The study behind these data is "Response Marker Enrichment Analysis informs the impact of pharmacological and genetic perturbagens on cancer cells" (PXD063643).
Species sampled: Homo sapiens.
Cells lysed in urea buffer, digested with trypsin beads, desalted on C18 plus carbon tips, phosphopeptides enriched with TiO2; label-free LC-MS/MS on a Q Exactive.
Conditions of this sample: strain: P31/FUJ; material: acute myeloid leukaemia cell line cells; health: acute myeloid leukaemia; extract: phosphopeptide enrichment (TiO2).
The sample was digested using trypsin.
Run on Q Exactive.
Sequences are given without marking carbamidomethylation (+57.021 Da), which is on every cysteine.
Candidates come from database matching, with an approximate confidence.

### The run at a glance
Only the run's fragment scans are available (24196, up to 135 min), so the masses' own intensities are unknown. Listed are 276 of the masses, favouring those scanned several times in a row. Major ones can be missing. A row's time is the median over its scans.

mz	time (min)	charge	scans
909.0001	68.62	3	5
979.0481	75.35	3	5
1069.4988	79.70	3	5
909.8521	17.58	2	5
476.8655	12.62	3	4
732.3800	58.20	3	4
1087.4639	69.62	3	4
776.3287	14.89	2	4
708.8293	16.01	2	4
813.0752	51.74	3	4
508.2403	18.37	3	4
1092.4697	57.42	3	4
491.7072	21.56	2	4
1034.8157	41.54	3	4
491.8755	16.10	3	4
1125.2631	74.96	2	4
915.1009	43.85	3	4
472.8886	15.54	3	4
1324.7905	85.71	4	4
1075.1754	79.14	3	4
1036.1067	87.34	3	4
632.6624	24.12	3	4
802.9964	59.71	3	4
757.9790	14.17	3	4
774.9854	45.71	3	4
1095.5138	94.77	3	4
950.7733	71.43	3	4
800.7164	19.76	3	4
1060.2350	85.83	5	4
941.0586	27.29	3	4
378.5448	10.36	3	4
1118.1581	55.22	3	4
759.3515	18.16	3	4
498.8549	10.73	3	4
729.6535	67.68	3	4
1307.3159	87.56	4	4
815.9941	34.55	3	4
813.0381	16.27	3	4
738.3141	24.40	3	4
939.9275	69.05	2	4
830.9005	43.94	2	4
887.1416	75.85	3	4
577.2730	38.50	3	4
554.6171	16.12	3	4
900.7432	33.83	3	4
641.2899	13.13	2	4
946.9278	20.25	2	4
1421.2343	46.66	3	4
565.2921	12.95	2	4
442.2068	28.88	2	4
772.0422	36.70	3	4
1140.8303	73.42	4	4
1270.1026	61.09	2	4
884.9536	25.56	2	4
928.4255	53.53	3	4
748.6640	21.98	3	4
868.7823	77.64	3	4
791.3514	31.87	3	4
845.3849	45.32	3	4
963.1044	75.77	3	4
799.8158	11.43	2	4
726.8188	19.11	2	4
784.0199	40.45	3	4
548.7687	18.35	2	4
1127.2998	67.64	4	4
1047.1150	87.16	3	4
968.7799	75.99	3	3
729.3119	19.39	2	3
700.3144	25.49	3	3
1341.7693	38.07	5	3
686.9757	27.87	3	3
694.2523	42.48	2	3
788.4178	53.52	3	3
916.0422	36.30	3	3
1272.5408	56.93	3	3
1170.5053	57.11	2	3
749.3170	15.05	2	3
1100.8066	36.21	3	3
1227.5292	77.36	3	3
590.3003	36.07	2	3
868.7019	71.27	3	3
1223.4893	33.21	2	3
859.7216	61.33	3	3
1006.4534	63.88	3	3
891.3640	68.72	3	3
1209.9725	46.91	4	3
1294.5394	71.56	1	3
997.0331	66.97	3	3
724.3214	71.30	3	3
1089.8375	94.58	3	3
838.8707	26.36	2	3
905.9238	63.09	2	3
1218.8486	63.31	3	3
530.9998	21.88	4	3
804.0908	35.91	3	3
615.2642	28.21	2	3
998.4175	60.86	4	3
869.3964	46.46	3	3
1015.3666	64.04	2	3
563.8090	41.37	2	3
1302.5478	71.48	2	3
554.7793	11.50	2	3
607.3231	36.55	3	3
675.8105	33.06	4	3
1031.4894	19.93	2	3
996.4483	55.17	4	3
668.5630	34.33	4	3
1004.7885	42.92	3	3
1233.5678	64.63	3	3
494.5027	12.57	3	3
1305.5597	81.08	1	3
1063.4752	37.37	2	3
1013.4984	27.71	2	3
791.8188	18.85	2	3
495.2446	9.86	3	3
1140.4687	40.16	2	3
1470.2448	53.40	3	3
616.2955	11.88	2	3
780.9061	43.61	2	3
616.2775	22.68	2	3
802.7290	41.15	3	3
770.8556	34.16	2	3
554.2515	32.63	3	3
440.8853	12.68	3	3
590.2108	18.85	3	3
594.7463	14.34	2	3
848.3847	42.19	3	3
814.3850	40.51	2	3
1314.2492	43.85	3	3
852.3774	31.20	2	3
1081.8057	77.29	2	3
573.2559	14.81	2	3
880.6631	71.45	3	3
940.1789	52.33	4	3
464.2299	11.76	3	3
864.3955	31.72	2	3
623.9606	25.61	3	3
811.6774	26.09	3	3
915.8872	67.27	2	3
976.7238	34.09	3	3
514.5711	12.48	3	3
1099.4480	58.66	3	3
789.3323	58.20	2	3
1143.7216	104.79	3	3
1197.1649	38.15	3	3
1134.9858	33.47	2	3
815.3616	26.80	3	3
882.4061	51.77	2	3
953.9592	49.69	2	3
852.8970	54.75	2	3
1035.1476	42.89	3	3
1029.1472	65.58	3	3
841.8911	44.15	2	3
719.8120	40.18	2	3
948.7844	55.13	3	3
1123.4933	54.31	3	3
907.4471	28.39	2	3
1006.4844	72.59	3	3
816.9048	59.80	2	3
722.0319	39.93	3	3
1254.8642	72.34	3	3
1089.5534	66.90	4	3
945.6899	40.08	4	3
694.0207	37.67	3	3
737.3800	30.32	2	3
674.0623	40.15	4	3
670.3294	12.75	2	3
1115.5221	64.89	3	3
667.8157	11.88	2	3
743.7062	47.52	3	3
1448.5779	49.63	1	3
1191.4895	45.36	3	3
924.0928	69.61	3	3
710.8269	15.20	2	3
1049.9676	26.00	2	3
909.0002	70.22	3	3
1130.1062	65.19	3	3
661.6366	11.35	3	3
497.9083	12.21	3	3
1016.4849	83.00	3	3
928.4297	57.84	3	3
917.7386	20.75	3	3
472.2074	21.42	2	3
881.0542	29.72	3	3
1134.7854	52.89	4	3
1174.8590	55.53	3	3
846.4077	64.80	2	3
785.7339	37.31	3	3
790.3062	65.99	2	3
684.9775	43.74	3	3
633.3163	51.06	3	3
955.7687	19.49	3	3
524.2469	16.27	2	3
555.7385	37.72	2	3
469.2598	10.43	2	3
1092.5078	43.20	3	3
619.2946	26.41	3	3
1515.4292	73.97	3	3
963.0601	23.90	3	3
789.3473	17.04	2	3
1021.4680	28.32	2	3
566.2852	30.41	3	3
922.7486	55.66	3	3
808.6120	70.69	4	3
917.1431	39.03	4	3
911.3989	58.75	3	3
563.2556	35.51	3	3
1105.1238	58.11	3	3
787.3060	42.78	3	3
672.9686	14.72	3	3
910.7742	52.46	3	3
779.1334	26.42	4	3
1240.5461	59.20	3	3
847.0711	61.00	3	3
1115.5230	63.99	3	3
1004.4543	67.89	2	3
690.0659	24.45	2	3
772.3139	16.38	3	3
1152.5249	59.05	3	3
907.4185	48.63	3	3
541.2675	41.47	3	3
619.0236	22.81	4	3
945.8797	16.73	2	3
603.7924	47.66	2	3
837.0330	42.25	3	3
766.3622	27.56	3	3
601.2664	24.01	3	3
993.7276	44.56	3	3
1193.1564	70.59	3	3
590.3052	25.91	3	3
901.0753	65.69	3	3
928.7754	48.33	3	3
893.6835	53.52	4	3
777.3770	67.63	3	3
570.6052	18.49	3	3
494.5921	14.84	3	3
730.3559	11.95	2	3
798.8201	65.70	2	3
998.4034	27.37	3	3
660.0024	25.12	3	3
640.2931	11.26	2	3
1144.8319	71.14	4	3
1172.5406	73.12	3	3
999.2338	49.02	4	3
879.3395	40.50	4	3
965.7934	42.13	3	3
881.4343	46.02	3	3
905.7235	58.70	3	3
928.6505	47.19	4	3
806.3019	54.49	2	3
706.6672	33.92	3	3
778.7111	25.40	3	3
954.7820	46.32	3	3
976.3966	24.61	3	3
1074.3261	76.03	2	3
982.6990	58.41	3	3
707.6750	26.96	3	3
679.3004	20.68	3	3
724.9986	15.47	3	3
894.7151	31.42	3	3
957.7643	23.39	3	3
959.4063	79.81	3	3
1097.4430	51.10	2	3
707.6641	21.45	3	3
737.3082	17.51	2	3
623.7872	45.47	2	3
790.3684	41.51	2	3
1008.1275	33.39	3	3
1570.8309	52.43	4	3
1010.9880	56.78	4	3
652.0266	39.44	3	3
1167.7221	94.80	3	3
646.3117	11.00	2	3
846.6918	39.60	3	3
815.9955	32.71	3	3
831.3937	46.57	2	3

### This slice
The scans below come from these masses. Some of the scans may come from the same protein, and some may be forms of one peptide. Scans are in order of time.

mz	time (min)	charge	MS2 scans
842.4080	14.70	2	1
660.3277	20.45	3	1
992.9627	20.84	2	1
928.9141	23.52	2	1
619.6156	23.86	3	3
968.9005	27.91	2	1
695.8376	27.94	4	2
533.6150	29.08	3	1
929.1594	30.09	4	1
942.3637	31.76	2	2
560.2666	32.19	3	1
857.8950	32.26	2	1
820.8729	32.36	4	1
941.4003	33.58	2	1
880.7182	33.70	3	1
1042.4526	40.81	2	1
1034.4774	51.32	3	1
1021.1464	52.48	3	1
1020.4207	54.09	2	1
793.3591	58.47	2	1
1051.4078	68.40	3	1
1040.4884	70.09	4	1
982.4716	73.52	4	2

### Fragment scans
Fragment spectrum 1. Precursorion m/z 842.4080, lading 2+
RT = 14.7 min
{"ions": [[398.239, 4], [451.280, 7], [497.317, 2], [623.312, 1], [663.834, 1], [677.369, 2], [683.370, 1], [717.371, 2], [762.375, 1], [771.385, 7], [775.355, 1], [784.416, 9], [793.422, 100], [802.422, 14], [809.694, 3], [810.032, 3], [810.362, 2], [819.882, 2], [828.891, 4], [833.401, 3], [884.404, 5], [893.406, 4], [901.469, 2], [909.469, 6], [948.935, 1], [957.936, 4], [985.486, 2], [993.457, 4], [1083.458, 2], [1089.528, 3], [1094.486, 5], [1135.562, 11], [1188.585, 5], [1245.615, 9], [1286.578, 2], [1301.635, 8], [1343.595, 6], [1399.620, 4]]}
Ions assigned: 398.239 [y4], 497.317 [y5 +V], 683.370 [y7 +GE], 909.469 [y9 +PE], 1135.562 [y11 +PE], 1399.620 [y13 +PS(ph)], 775.355 [b6], 1286.578 [b11], 1343.595 [b12 +G], 1301.635 [y13-H3PO4], 451.280 [b4-H3PO4], 677.369 [b6-H3PO4], 1089.528 [b10-H3PO4], 1188.585 [b11-H3PO4], 1245.615 [b12-H3PO4], 623.312 [b12-H3PO4++], 793.422 [p-H3PO4++], 833.401 [p-H2O++]
Assignment: RKPS(ph)PEPEGEVGPPK, very strong
From: Interferon regulatory factor 2-binding protein 2 (IRF2BP2, Q7Z5L9)

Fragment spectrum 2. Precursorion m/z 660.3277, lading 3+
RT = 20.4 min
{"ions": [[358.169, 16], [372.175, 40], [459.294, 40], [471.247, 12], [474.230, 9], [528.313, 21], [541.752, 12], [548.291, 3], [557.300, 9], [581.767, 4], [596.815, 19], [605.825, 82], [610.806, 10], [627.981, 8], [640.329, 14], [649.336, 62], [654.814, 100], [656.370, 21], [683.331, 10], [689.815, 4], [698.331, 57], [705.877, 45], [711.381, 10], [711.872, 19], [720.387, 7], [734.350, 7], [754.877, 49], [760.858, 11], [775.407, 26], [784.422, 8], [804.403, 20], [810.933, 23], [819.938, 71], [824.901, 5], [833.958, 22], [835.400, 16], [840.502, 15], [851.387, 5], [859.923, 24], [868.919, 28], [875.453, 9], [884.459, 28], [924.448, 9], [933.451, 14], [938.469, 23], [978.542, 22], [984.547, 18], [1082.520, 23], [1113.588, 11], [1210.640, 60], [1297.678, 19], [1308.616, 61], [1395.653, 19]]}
Ions assigned: 459.294 [y4], 938.469 [y8], 1082.520 [y10 +GS], 1308.616 [y12 +PE], 654.814 [y12++], 1395.653 [y13 +S], 698.331 [y13++], 754.877 [y14++ +L], 804.403 [y15++ +V], 868.919 [y16++ +E], 933.451 [y17++ +E], 372.175 [b3 +IEE], 471.247 [b4 +V], 760.858 [b14++], 528.313 [y5-H3PO4], 840.502 [y8-H3PO4], 984.547 [y10-H3PO4], 1113.588 [y11-H3PO4], 557.300 [y11-H3PO4++], 1210.640 [y12-H3PO4], 605.825 [y12-H3PO4++], 1297.678 [y13-H3PO4], 649.336 [y13-H3PO4++], 689.815 [y13-NH3++], 705.877 [y14-H3PO4++], 819.938 [y16-H3PO4++], 859.923 [y16-H2O++], 884.459 [y17-H3PO4++], 924.448 [y17-H2O++], 711.872 [b14-H3PO4++]
Assignment: IEEVLSPEGSPSKS(ph)PSKK, strong
From: Gamma-adducin (ADD3, Q9UEY8)

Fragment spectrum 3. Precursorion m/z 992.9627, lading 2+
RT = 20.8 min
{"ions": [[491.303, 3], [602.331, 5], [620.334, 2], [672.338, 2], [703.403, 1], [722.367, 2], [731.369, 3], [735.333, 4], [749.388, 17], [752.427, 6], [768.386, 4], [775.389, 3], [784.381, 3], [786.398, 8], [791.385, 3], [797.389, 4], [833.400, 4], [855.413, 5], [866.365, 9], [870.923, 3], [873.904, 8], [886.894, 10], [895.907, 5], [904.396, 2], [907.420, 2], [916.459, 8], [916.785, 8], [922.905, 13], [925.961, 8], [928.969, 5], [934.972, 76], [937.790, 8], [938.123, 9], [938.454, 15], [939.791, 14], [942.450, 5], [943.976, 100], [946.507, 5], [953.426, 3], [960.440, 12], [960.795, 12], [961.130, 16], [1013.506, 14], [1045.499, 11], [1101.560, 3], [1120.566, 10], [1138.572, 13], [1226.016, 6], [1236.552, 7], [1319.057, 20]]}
Ions assigned: 786.398 [y8], 1236.552 [y12], 491.303 [b4], 620.334 [b5 +E], 749.388 [b6 +E], 768.386 [y8-H2O], 855.413 [y9-H3PO4], 942.450 [y10-H3PO4], 1138.572 [y12-H3PO4], 602.331 [b5-H2O], 731.369 [b6-H2O], 1101.560 [b10-H3PO4], 870.923 [b17-H3PO4++], 943.976 [p-H3PO4++]
Assignment: KFSKEEPVSS(ph)GPEEAVGK, moderate; KFSKEEPVS(ph)SGPEEAVGK, very weak
The doubt is over which residue is modified.
From: Nucleolar protein 56 (NOP56, O00567)

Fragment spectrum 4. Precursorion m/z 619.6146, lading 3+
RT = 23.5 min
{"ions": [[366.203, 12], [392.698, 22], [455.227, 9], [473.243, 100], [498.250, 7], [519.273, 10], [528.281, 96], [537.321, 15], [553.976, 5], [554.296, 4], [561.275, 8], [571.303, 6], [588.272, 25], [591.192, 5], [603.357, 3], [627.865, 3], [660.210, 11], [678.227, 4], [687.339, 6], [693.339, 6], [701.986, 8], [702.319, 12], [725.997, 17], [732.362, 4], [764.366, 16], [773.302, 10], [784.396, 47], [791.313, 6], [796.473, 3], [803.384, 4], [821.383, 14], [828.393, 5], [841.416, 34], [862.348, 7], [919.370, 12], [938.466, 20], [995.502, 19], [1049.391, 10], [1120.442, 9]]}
Ions assigned: 473.243 [y4], 588.272 [y5 +D], 687.339 [y6 +V], 784.396 [y7 +P], 392.698 [y7++], 841.416 [y8 +G], 938.466 [y9 +P], 995.502 [y10 +G], 498.250 [y10++], 591.192 [b5], 678.227 [b6 +S], 791.313 [b7 +L], 862.348 [b8 +A], 919.370 [b9 +G], 660.210 [b6-H2O], 693.339 [b7-H3PO4], 773.302 [b7-H2O], 764.366 [b8-H3PO4], 821.383 [b9-H3PO4]
Assignment: SHS(ph)QASLAGPGPVDPSNR, moderate; S(ph)HSQASLAGPGPVDPSNR, very weak
The doubt is over which residue is modified.
From: Cingulin (CGN, Q9P2M7)

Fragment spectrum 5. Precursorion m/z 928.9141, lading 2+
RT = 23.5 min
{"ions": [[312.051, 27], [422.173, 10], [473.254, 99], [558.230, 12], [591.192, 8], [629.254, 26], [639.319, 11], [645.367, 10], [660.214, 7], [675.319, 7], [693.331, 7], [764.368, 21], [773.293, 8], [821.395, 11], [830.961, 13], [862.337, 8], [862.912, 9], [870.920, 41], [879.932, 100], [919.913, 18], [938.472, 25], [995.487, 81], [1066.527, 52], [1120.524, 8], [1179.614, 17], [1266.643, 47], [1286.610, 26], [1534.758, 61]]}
Ions assigned: 473.254 [y4], 938.472 [y9], 995.487 [y10 +G], 1066.527 [y11 +A], 1179.614 [y12 +L], 1266.643 [y13 +S], 591.192 [b5], 862.337 [b8 +SLA], 1534.758 [y16-H3PO4], 422.173 [b4-H3PO4], 660.214 [b6-H2O], 693.331 [b7-H3PO4], 773.293 [b7-H2O], 764.368 [b8-H3PO4], 821.395 [b9-H3PO4], 1286.610 [b14-H3PO4], 879.932 [p-H3PO4++], 919.913 [p-H2O++]
Assignment: SHS(ph)QASLAGPGPVDPSNR, strong
From: Cingulin (CGN, Q9P2M7)

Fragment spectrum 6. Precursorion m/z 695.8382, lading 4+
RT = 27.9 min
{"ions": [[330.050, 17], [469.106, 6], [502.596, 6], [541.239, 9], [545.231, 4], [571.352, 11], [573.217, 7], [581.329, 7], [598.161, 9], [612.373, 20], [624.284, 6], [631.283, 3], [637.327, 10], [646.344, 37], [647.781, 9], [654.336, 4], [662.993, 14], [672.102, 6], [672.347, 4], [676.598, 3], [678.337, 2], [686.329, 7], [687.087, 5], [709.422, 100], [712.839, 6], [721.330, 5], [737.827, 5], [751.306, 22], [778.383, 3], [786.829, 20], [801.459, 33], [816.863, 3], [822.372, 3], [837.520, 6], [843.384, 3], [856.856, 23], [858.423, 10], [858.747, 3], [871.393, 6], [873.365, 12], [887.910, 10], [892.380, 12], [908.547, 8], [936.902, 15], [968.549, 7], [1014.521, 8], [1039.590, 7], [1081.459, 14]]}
Ions assigned: 612.373 [y6], 709.422 [y7 +P], 837.520 [y8 +K], 908.547 [y9 +A], 801.459 [y18++], 573.217 [b5], 751.306 [b14++], 786.829 [b15++ +A], 936.902 [b19++], 1081.459 [b10-H3PO4], 541.239 [b10-H3PO4++], 737.827 [b15-H3PO4++], 816.863 [b17-H3PO4++], 856.856 [b17-H2O++], 892.380 [b18-H2O++], 887.910 [b19-H3PO4++], 545.231 [a5]
Assignment: AHGCFPEGRS(ph)PPGAAASAAAKPPPLSAK, strong
From: Interferon regulatory factor 2-binding protein 2 (IRF2BP2, Q7Z5L9)

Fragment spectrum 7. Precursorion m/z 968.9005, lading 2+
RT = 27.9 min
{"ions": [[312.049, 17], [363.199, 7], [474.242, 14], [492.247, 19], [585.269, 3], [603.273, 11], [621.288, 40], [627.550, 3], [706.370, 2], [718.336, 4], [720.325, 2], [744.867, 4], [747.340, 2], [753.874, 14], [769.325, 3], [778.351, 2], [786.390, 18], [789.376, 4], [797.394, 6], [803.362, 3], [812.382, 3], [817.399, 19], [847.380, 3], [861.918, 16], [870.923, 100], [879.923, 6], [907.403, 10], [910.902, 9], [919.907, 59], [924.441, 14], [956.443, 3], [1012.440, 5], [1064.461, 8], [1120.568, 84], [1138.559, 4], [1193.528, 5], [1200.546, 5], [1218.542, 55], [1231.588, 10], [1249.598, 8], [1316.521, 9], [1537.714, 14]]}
Ions assigned: 786.390 [y8], 1316.521 [y12], 363.199 [b3 +FSK], 492.247 [b4 +E], 621.288 [b5 +E], 718.336 [b6 +P], 817.399 [b7 +V], 1218.542 [y12-H3PO4], 474.242 [b4-H2O], 603.273 [b5-H2O], 919.907 [p-H3PO4++]
Assignment: FSKEEPVS(ph)S(ph)GPEEAVGK, strong
From: Nucleolar protein 56 (NOP56, O00567)

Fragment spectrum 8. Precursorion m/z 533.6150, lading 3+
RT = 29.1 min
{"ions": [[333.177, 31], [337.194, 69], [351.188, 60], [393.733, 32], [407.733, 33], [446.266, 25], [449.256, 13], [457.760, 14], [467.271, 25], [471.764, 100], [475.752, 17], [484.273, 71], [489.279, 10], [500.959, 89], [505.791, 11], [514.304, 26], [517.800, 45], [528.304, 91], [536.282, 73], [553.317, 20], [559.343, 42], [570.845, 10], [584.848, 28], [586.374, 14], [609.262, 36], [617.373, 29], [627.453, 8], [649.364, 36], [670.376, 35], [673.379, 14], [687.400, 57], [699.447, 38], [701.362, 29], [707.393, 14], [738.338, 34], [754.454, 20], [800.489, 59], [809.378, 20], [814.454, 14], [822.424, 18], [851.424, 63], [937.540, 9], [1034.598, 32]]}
Ions assigned: 333.177 [y3 +EGK], 446.266 [y4 +I], 559.343 [y5 +L], 687.400 [y6 +Q], 800.489 [y7 +L], 937.540 [y8 +H], 1034.598 [y9 +P], 517.800 [y9++], 553.317 [y10++ +A], 617.373 [y11++ +K], 670.376 [y6-NH3], 467.271 [b5-H3PO4], 701.362 [b7-H3PO4], 351.188 [b7-H3PO4++], 814.454 [b8-H3PO4], 407.733 [b8-H3PO4++], 471.764 [b9-H3PO4++], 528.304 [b10-H3PO4++], 584.848 [b11-H3PO4++], 649.364 [b12-H3PO4++], 500.959 [p-H3PO4+++], 484.273 [internal-QLIE]
Assignment: S(ph)PTKAPHLQLIEGK, very strong
From: Band 4.1-like protein 2 (EPB41L2, O43491)

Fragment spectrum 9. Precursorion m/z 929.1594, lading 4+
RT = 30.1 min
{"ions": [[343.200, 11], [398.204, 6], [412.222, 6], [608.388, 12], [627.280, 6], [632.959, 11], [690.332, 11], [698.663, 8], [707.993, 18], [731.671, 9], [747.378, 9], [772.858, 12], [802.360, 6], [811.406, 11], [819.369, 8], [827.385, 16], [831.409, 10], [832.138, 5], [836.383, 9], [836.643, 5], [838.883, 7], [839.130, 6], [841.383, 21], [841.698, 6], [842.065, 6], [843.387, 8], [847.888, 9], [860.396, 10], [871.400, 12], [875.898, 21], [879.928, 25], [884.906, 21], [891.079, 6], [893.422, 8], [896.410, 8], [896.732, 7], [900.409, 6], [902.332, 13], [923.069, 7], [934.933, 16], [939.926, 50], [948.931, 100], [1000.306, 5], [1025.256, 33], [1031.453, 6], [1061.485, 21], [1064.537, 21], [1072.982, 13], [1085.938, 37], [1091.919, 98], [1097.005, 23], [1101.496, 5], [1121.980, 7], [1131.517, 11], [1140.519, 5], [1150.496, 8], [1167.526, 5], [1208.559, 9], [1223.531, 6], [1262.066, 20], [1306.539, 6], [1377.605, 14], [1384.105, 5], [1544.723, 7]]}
Ions assigned: 343.200 [y3 +PQV], 1306.539 [y11], 608.388 [b6], 1064.537 [b10], 1544.723 [b15], 772.858 [b15++], 841.383 [b16++ +H], 884.906 [b17++ +S], 948.931 [b18++ +Q], 632.959 [b18+++], 1061.485 [b20++ +PQ], 707.993 [b20+++], 1097.005 [b21++ +A], 731.671 [b21+++], 1140.519 [b22++ +S], 1262.066 [b24++ +QD], 841.698 [b24+++], 412.222 [y4-H3PO4], 843.387 [y7-H2O], 1208.559 [y11-H3PO4], 860.396 [y16-H3PO4++], 875.898 [b17-H2O++], 939.926 [b18-H2O++], 1131.517 [b22-H2O++]
Assignment: RLLGPAPEDDGGHNDHSQPQASQDQDSHTLS(ph)PQV, moderate; RLLGPAPEDDGGHNDHSQPQASQDQDS(ph)HTLSPQV, very weak; RLLGPAPEDDGGHNDHSQPQASQDQDSHT(ph)LSPQV, very weak
The doubt is over which residue is modified.
From: Zinc finger protein 592 (ZNF592, Q92610)

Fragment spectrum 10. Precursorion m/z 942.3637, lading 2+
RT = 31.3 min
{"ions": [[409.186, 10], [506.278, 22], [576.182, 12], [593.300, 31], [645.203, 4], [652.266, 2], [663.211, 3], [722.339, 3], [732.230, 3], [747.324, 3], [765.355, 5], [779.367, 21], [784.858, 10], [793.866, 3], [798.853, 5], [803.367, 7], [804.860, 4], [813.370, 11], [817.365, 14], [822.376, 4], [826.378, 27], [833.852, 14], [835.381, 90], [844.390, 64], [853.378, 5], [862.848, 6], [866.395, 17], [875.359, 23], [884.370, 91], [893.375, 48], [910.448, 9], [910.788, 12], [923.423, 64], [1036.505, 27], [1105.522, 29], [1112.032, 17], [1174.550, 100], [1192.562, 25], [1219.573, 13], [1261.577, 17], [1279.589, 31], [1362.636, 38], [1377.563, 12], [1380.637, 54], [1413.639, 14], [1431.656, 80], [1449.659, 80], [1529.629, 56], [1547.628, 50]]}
Ions assigned: 506.278 [y4], 593.300 [y5 +S], 722.339 [y6 +E], 779.367 [y7 +G], 866.395 [y8 +S], 923.423 [y9 +G], 1036.505 [y10 +L], 1377.563 [y13 +SSS(ph)], 1105.522 [y11-H3PO4], 1192.562 [y12-H3PO4], 1279.589 [y13-H3PO4], 1380.637 [y14-H3PO4], 1547.628 [y15-H3PO4], 409.186 [b4-H3PO4], 576.182 [b5-H2O], 663.211 [b6-H2O], 893.375 [p-H3PO4++]
Assignment: THS(ph)TSSS(ph)LGSGESPFSR, weak; T(ph)HSTSSS(ph)LGSGESPFSR, very weak; THS(ph)TSS(ph)SLGSGESPFSR, very weak
The doubt is over which residue is modified.
From: Protein NDRG3 (NDRG3, Q9UGV2)

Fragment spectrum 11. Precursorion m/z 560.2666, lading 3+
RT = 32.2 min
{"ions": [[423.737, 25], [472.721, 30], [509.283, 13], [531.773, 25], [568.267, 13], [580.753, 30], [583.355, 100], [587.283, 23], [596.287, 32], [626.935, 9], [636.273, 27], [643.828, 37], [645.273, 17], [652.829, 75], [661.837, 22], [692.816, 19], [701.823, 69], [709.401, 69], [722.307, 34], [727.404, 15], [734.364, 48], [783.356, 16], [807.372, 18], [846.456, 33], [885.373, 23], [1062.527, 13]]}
Ions assigned: 583.355 [y5], 807.372 [y7 +GS(ph)], 472.721 [y8++ +H], 580.753 [y10++ +SE], 645.273 [y11++ +E], 701.823 [y12++ +L], 783.356 [y13++ +Y], 709.401 [y7-H3PO4], 846.456 [y8-H3PO4], 423.737 [y8-H3PO4++], 1062.527 [y10-H3PO4], 531.773 [y10-H3PO4++], 596.287 [y11-H3PO4++], 636.273 [y11-H2O++], 652.829 [y12-H3PO4++], 692.816 [y12-H2O++], 734.364 [y13-H3PO4++]
Assignment: IYLESEHGS(ph)PLTPR, very strong
From: BCL11 transcription factor A (BCL11A, Q9H165)

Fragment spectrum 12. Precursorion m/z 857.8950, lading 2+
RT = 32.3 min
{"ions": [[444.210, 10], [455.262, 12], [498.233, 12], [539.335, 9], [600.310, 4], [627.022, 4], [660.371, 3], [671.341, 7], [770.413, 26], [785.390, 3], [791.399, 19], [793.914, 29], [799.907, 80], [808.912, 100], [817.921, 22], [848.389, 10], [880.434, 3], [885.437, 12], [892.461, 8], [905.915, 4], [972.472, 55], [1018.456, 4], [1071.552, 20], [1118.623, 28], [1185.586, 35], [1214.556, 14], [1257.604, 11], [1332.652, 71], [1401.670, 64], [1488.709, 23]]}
Ions assigned: 444.210 [y5], 600.310 [y6 +R], 671.341 [y7 +A], 770.413 [y8 +V], 885.437 [y9 +D], 972.472 [y10 +S], 1071.552 [y11 +V], 1185.586 [y12 +N], 1332.652 [y13 +F], 1401.670 [y14-H3PO4], 1488.709 [y15-H3PO4], 808.912 [p-H3PO4++]
Assignment: KSS(ph)FNVSDVARPEAAG, moderate; KS(ph)SFNVSDVARPEAAG, very weak
The doubt is over which residue is modified.
From: Rho GTPase-activating protein 45 (ARHGAP45, Q92619)

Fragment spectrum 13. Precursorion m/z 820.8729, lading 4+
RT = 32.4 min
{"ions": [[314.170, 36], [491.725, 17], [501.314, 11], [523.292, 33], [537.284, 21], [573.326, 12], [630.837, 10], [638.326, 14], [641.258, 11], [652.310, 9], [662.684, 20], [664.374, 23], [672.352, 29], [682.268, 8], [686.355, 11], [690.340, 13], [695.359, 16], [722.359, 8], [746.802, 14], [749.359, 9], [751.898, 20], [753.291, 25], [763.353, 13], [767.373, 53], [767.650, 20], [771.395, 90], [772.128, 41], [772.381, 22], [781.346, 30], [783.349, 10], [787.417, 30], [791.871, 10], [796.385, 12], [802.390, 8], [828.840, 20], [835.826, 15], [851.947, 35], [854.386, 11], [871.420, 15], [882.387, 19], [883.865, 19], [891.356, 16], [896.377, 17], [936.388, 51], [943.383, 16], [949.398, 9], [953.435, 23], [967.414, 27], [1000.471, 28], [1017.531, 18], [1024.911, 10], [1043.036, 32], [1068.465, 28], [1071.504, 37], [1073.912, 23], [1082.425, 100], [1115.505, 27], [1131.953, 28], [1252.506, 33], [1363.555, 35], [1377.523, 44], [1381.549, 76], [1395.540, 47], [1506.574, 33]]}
Ions assigned: 802.390 [y7], 573.326 [b10++], 630.837 [b11++ +D], 695.359 [b12++ +E], 751.898 [b13++ +L], 787.417 [b14++ +A], 851.947 [b15++ +E], 871.420 [y8-H3PO4], 686.355 [b12-H2O++], 1043.036 [b19-H3PO4++]
Assignment: KQTRPFSATKDELAELS(ph)EAES(ph)EGDEKPK, strong
From: Chromodomain-helicase-DNA-binding protein 9 (CHD9, Q3L8U1)

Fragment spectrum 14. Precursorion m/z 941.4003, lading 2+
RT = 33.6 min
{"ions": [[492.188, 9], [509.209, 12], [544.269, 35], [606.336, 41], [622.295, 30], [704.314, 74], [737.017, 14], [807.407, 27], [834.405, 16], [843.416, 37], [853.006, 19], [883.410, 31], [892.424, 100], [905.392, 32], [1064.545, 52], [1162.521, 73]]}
Ions assigned: 704.314 [y6], 905.392 [y8 +SN], 1162.521 [y11 +SGI], 492.188 [y4-H2O], 606.336 [y6-H3PO4], 807.407 [y8-H3PO4], 1064.545 [y11-H3PO4], 509.209 [b5-H3PO4], 622.295 [b6-H3PO4], 892.424 [p-H3PO4++]
Assignment: NS(ph)PNNISGISNPPGT(ph)PR, strong
From: Single-stranded DNA-binding protein 3 (SSBP3, Q9BWW4)

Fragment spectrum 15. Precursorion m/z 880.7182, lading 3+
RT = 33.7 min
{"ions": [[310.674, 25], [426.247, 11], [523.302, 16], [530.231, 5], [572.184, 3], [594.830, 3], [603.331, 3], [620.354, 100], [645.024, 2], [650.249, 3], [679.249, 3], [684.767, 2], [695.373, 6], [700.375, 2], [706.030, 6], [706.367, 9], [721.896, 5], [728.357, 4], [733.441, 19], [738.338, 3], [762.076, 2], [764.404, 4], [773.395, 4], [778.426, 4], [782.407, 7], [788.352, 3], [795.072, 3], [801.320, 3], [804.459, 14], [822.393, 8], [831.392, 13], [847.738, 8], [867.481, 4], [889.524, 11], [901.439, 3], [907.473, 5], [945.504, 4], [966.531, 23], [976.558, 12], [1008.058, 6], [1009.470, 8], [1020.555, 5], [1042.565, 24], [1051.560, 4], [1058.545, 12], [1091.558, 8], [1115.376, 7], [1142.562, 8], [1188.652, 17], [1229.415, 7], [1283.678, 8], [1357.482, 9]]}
Ions assigned: 426.247 [y4], 523.302 [y5 +P], 620.354 [y6 +P], 310.674 [y6++], 733.441 [y7 +I], 889.524 [y9 +GV], 976.558 [y10 +S], 1283.678 [y13 +GSY], 706.367 [y14++ +Q], 530.231 [b5], 1115.376 [b10], 1229.415 [b11 +N], 1357.482 [b12 +Q], 679.249 [b12++], 603.331 [y6-NH3], 801.320 [b8-H3PO4]
Assignment: HAASYS(ph)SDSENQGSYSGVIPPPPGR, very weak; HAASYSS(ph)DSENQGSYSGVIPPPPGR, very weak; HAASYSSDS(ph)ENQGSYSGVIPPPPGR, very weak; HAAS(ph)YSSDSENQGSYSGVIPPPPGR, very weak
The doubt is over which residue is modified.
From: RalBP1-associated Eps domain-containing protein 1 (REPS1, Q96D71), if the peptide is right

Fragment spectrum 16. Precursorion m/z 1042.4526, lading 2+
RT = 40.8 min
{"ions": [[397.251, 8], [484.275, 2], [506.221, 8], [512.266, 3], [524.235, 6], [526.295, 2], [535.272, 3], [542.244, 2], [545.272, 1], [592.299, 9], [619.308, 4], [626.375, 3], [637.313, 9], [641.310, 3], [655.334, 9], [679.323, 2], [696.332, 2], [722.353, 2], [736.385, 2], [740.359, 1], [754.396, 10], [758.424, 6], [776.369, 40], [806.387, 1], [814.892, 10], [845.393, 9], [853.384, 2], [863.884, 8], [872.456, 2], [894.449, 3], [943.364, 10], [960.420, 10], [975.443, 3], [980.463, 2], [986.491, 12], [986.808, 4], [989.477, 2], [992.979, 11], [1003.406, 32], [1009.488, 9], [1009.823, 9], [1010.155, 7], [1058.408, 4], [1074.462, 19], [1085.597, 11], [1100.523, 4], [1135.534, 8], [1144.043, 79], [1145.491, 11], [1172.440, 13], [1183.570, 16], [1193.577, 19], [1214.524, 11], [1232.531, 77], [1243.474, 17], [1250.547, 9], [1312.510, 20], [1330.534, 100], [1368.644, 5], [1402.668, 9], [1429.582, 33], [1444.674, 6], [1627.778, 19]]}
Ions assigned: 535.272 [y4], 679.323 [y6 +SG], 776.369 [y7 +P], 943.364 [y8 +S(ph)], 1058.408 [y9 +D], 1172.440 [y10 +N], 1243.474 [y11 +A], 1330.534 [y12 +S], 1429.582 [y13 +V], 863.884 [y16++ +PSL], 542.244 [b5], 655.334 [b6 +L], 754.396 [b7 +V], 845.393 [y8-H3PO4], 960.420 [y9-H3PO4], 1074.462 [y10-H3PO4], 1145.491 [y11-H3PO4], 1232.531 [y12-H3PO4], 1312.510 [y12-H2O], 1444.674 [y14-H3PO4], 814.892 [y16-H3PO4++], 524.235 [b5-H2O], 637.313 [b6-H2O], 736.385 [b7-H2O], 894.449 [b9-H2O], 1009.488 [b10-NH3], 484.275 [internal-PSLVS]
Assignment: ELDPSLVSANDS(ph)PSGMQTR, very strong
From: Telomere-associated protein RIF1 (RIF1, Q5UIP0)

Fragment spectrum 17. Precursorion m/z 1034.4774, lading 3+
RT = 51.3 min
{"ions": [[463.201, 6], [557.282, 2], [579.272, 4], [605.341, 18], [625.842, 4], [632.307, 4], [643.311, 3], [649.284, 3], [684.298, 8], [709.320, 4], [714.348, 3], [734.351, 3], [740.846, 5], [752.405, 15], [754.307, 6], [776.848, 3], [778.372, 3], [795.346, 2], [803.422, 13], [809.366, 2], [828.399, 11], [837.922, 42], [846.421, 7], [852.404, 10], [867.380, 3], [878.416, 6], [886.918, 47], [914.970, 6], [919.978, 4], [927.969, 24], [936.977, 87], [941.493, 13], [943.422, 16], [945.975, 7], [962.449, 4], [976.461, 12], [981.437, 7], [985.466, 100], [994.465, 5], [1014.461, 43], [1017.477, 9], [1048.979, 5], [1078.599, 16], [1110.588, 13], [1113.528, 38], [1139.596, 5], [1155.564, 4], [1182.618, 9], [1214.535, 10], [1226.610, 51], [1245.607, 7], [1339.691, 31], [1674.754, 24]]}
Ions assigned: 643.311 [y7], 714.348 [y8 +A], 828.399 [y9 +N], 943.422 [y10 +D], 1014.461 [y11 +A], 1113.528 [y12 +V], 1226.610 [y13 +L], 1339.691 [y14 +I], 919.978 [y19++], 463.201 [y10-H2O++], 994.465 [y20-H2O++], 579.272 [b6-H2O], 778.372 [b8-H2O]
Assignment: TTPPEAAQNGQS(ph)PM(ox)AALILVADNAGGSHASK via the M+1 peak, weak; T(ph)TPPEAAQN(deam)GQSPM(ox)AALILVADNAGGSHASK, very weak; TT(ph)PPEAAQNGQSPM(ox)AALILVADNAGGSHASK via the M+1 peak, very weak
From: Interferon regulatory factor 2-binding protein 2 (IRF2BP2, Q7Z5L9)

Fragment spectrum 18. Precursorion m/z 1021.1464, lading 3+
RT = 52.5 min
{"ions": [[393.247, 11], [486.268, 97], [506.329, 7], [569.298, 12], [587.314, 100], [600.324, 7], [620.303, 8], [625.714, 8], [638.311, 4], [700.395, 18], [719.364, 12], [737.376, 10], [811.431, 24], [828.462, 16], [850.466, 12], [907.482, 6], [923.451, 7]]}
Ions assigned: 486.268 [y4], 587.314 [y5 +T], 700.395 [y6 +I], 828.462 [y7 +Q], 638.311 [b6], 737.376 [b7 +V], 850.466 [b8 +I], 569.298 [y5-H2O], 811.431 [y7-NH3], 620.303 [b6-H2O], 719.364 [b7-H2O], 393.247 [internal-PPVV]
Assignment: ENTPPVVISADQMVNEDS(ph)QVQITPNQK, moderate; ENTPPVVIS(ph)ADQMVNEDSQVQITPNQK, very weak
The doubt is over which residue is modified.
From: Telomere-associated protein RIF1 (RIF1, Q5UIP0)

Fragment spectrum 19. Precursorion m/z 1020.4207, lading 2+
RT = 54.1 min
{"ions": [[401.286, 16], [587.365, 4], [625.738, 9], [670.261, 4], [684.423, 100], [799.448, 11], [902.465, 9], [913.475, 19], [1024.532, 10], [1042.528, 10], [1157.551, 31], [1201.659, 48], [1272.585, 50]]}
Ions assigned: 401.286 [y3 +LIR], 587.365 [y4 +W], 684.423 [y5 +P], 799.448 [y6 +D], 913.475 [y7 +N], 1042.528 [y8 +E], 1157.551 [y9 +D], 1272.585 [y10 +D], 1024.532 [y8-H2O], 670.261 [b6-H3PO4]
Assignment: LDES(ph)NEDDENDPWLIR, very strong
From: Protein strawberry notch homolog 1 (SBNO1, A3KN83)

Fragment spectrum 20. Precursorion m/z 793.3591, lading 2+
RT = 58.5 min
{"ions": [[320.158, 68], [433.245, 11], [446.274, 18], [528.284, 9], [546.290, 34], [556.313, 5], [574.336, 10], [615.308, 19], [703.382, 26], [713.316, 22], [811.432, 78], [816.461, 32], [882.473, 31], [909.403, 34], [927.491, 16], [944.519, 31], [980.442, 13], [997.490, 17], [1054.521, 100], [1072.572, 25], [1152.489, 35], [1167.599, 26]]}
Ions assigned: 446.274 [y3 +WIK], 574.336 [y4 +Q], 703.382 [y5 +E], 816.461 [y6 +L], 944.519 [y7 +Q], 1072.572 [y8 +Q], 927.491 [y7-NH3], 528.284 [y8-NH3++]
Assignment: TNS(ph)MQQLEQWIK, weak; T(ph)NSMQQLEQWIK, very weak
The doubt is over which residue is modified.
From: Pleckstrin homology domain-containing family A member 5 (PLEKHA5, Q9HAU0)

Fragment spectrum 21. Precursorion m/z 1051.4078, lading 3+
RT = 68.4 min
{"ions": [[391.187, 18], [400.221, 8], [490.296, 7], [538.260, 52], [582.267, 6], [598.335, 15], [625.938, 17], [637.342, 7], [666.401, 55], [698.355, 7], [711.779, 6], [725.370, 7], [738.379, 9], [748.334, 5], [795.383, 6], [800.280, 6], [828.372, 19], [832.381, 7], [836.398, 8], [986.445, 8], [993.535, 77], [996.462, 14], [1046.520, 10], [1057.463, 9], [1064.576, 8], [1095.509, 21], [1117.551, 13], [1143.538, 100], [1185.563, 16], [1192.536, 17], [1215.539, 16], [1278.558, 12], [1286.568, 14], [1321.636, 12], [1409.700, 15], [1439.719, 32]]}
Ions assigned: none made
Assignment: no confident match

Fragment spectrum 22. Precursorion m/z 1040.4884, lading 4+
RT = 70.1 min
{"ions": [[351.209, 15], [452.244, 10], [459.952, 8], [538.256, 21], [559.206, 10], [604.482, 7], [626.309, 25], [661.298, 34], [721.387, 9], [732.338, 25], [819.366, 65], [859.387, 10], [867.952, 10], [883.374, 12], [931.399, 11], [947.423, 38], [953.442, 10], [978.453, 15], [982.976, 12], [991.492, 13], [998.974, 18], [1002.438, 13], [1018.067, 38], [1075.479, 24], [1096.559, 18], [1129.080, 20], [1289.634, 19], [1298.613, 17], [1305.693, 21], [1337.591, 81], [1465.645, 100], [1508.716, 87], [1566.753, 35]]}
Ions assigned: 661.298 [y5], 732.338 [y6 +A], 819.366 [y7 +S], 947.423 [y8 +Q], 1075.479 [y9 +Q], 538.256 [y9++], 1337.591 [y11 +DF], 1465.645 [y12 +Q], 452.244 [b5], 721.387 [b8 +PTA], 1508.716 [b16]
Assignment: GPLPSPTAGLEESSGQGPSS(ph)PVALLGQVQDFQQSAECQPK, weak; GPLPSPTAGLEESSGQGPS(ph)SPVALLGQVQDFQQSAECQPK, very weak; GPLPSPTAGLEES(ph)SGQGPSSPVALLGQVQDFQQSAECQPK, very weak
The doubt is over which residue is modified.
From: Pleckstrin homology domain-containing family G member 3 (PLEKHG3, A1L390)

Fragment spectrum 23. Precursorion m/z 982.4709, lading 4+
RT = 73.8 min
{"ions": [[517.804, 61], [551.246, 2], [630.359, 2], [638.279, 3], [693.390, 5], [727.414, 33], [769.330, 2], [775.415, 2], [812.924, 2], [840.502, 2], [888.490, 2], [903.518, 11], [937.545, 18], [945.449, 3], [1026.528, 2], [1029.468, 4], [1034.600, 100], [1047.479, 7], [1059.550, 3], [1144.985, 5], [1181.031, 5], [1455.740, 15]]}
Ions assigned: 630.359 [y7], 727.414 [y8 +P], 840.502 [y9 +L], 937.545 [y10 +P], 1034.600 [y11 +P], 517.804 [y11++], 551.246 [b5], 1144.985 [b20++], 1047.479 [b10-H3PO4], 1181.031 [b22-H3PO4++]
Assignment: FTSSQTQS(ph)PTPPKPPS(ph)PSFELGLSSFPPLPGAAGNLK, very weak; FTSSQTQSPT(ph)PPKPPS(ph)PSFELGLSSFPPLPGAAGNLK, very weak; FTSSQTQS(ph)PTPPKPPSPS(ph)FELGLSSFPPLPGAAGNLK, very weak
The doubt is over which residue is modified.
From: La-related protein 4B (LARP4B, Q92615), if the peptide is right

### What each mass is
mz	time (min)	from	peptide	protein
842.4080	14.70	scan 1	RKPS(ph)PEPEGEVGPPK	IRF2BP2
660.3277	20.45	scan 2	IEEVLSPEGSPSKS(ph)PSKK	ADD3
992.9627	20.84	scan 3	KFSKEEPVSS(ph)GPEEAVGK (site uncertain)	NOP56
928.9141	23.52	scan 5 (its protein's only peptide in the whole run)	SHS(ph)QASLAGPGPVDPSNR	CGN (rests on one peptide)
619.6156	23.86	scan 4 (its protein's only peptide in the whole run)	SHS(ph)QASLAGPGPVDPSNR (site uncertain)	CGN (rests on one peptide)
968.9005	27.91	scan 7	FSKEEPVS(ph)S(ph)GPEEAVGK	NOP56
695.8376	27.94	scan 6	AHGCFPEGRS(ph)PPGAAASAAAKPPPLSAK	IRF2BP2
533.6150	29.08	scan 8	S(ph)PTKAPHLQLIEGK	EPB41L2
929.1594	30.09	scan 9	RLLGPAPEDDGGHNDHSQPQASQDQDSHTLS(ph)PQV (site uncertain)	ZNF592
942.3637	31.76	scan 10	THS(ph)TSSS(ph)LGSGESPFSR (site uncertain)	NDRG3
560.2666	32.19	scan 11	IYLESEHGS(ph)PLTPR	BCL11A
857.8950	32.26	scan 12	KSS(ph)FNVSDVARPEAAG (site uncertain)	ARHGAP45
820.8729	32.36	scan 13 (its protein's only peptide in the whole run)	KQTRPFSATKDELAELS(ph)EAES(ph)EGDEKPK	CHD9 (rests on one peptide)
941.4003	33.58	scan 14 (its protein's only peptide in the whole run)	NS(ph)PNNISGISNPPGT(ph)PR	SSBP3 (rests on one peptide)
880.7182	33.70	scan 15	HAASYS(ph)SDSENQGSYSGVIPPPPGR (only a guess)	REPS1, if the peptide is right
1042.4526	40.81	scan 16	ELDPSLVSANDS(ph)PSGMQTR	RIF1
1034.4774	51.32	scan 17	TTPPEAAQNGQS(ph)PM(ox)AALILVADNAGGSHASK via the M+1 peak (modification uncertain)	IRF2BP2
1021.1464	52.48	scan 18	ENTPPVVISADQMVNEDS(ph)QVQITPNQK (site uncertain)	RIF1
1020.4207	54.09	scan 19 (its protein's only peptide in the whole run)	LDES(ph)NEDDENDPWLIR	SBNO1 (rests on one peptide)
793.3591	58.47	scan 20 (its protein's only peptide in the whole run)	TNS(ph)MQQLEQWIK (site uncertain)	PLEKHA5 (rests on one peptide)
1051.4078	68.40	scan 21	unassigned	-
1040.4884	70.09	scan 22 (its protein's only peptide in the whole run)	GPLPSPTAGLEESSGQGPSS(ph)PVALLGQVQDFQQSAECQPK (site uncertain)	PLEKHG3 (rests on one peptide)
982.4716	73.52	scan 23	FTSSQTQS(ph)PTPPKPPS(ph)PSFELGLSSFPPLPGAAGNLK (only a guess)	LARP4B, if the peptide is right

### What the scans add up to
- Scans 1, 6 and 17: 3 peptides of Interferon regulatory factor 2-binding protein 2 (IRF2BP2, Q7Z5L9). These scans cover residues 62-89, 357-371 and 412-442 of its 587 residues.
- Scans 3 and 7: 2 peptides of Nucleolar protein 56 (NOP56, O00567). These scans cover residues 561-578 of its 594 residues.
- Scans 16 and 18: 2 peptides of Telomere-associated protein RIF1 (RIF1, Q5UIP0). These scans cover residues 1386-1412 and 2150-2168 of its 2472 residues.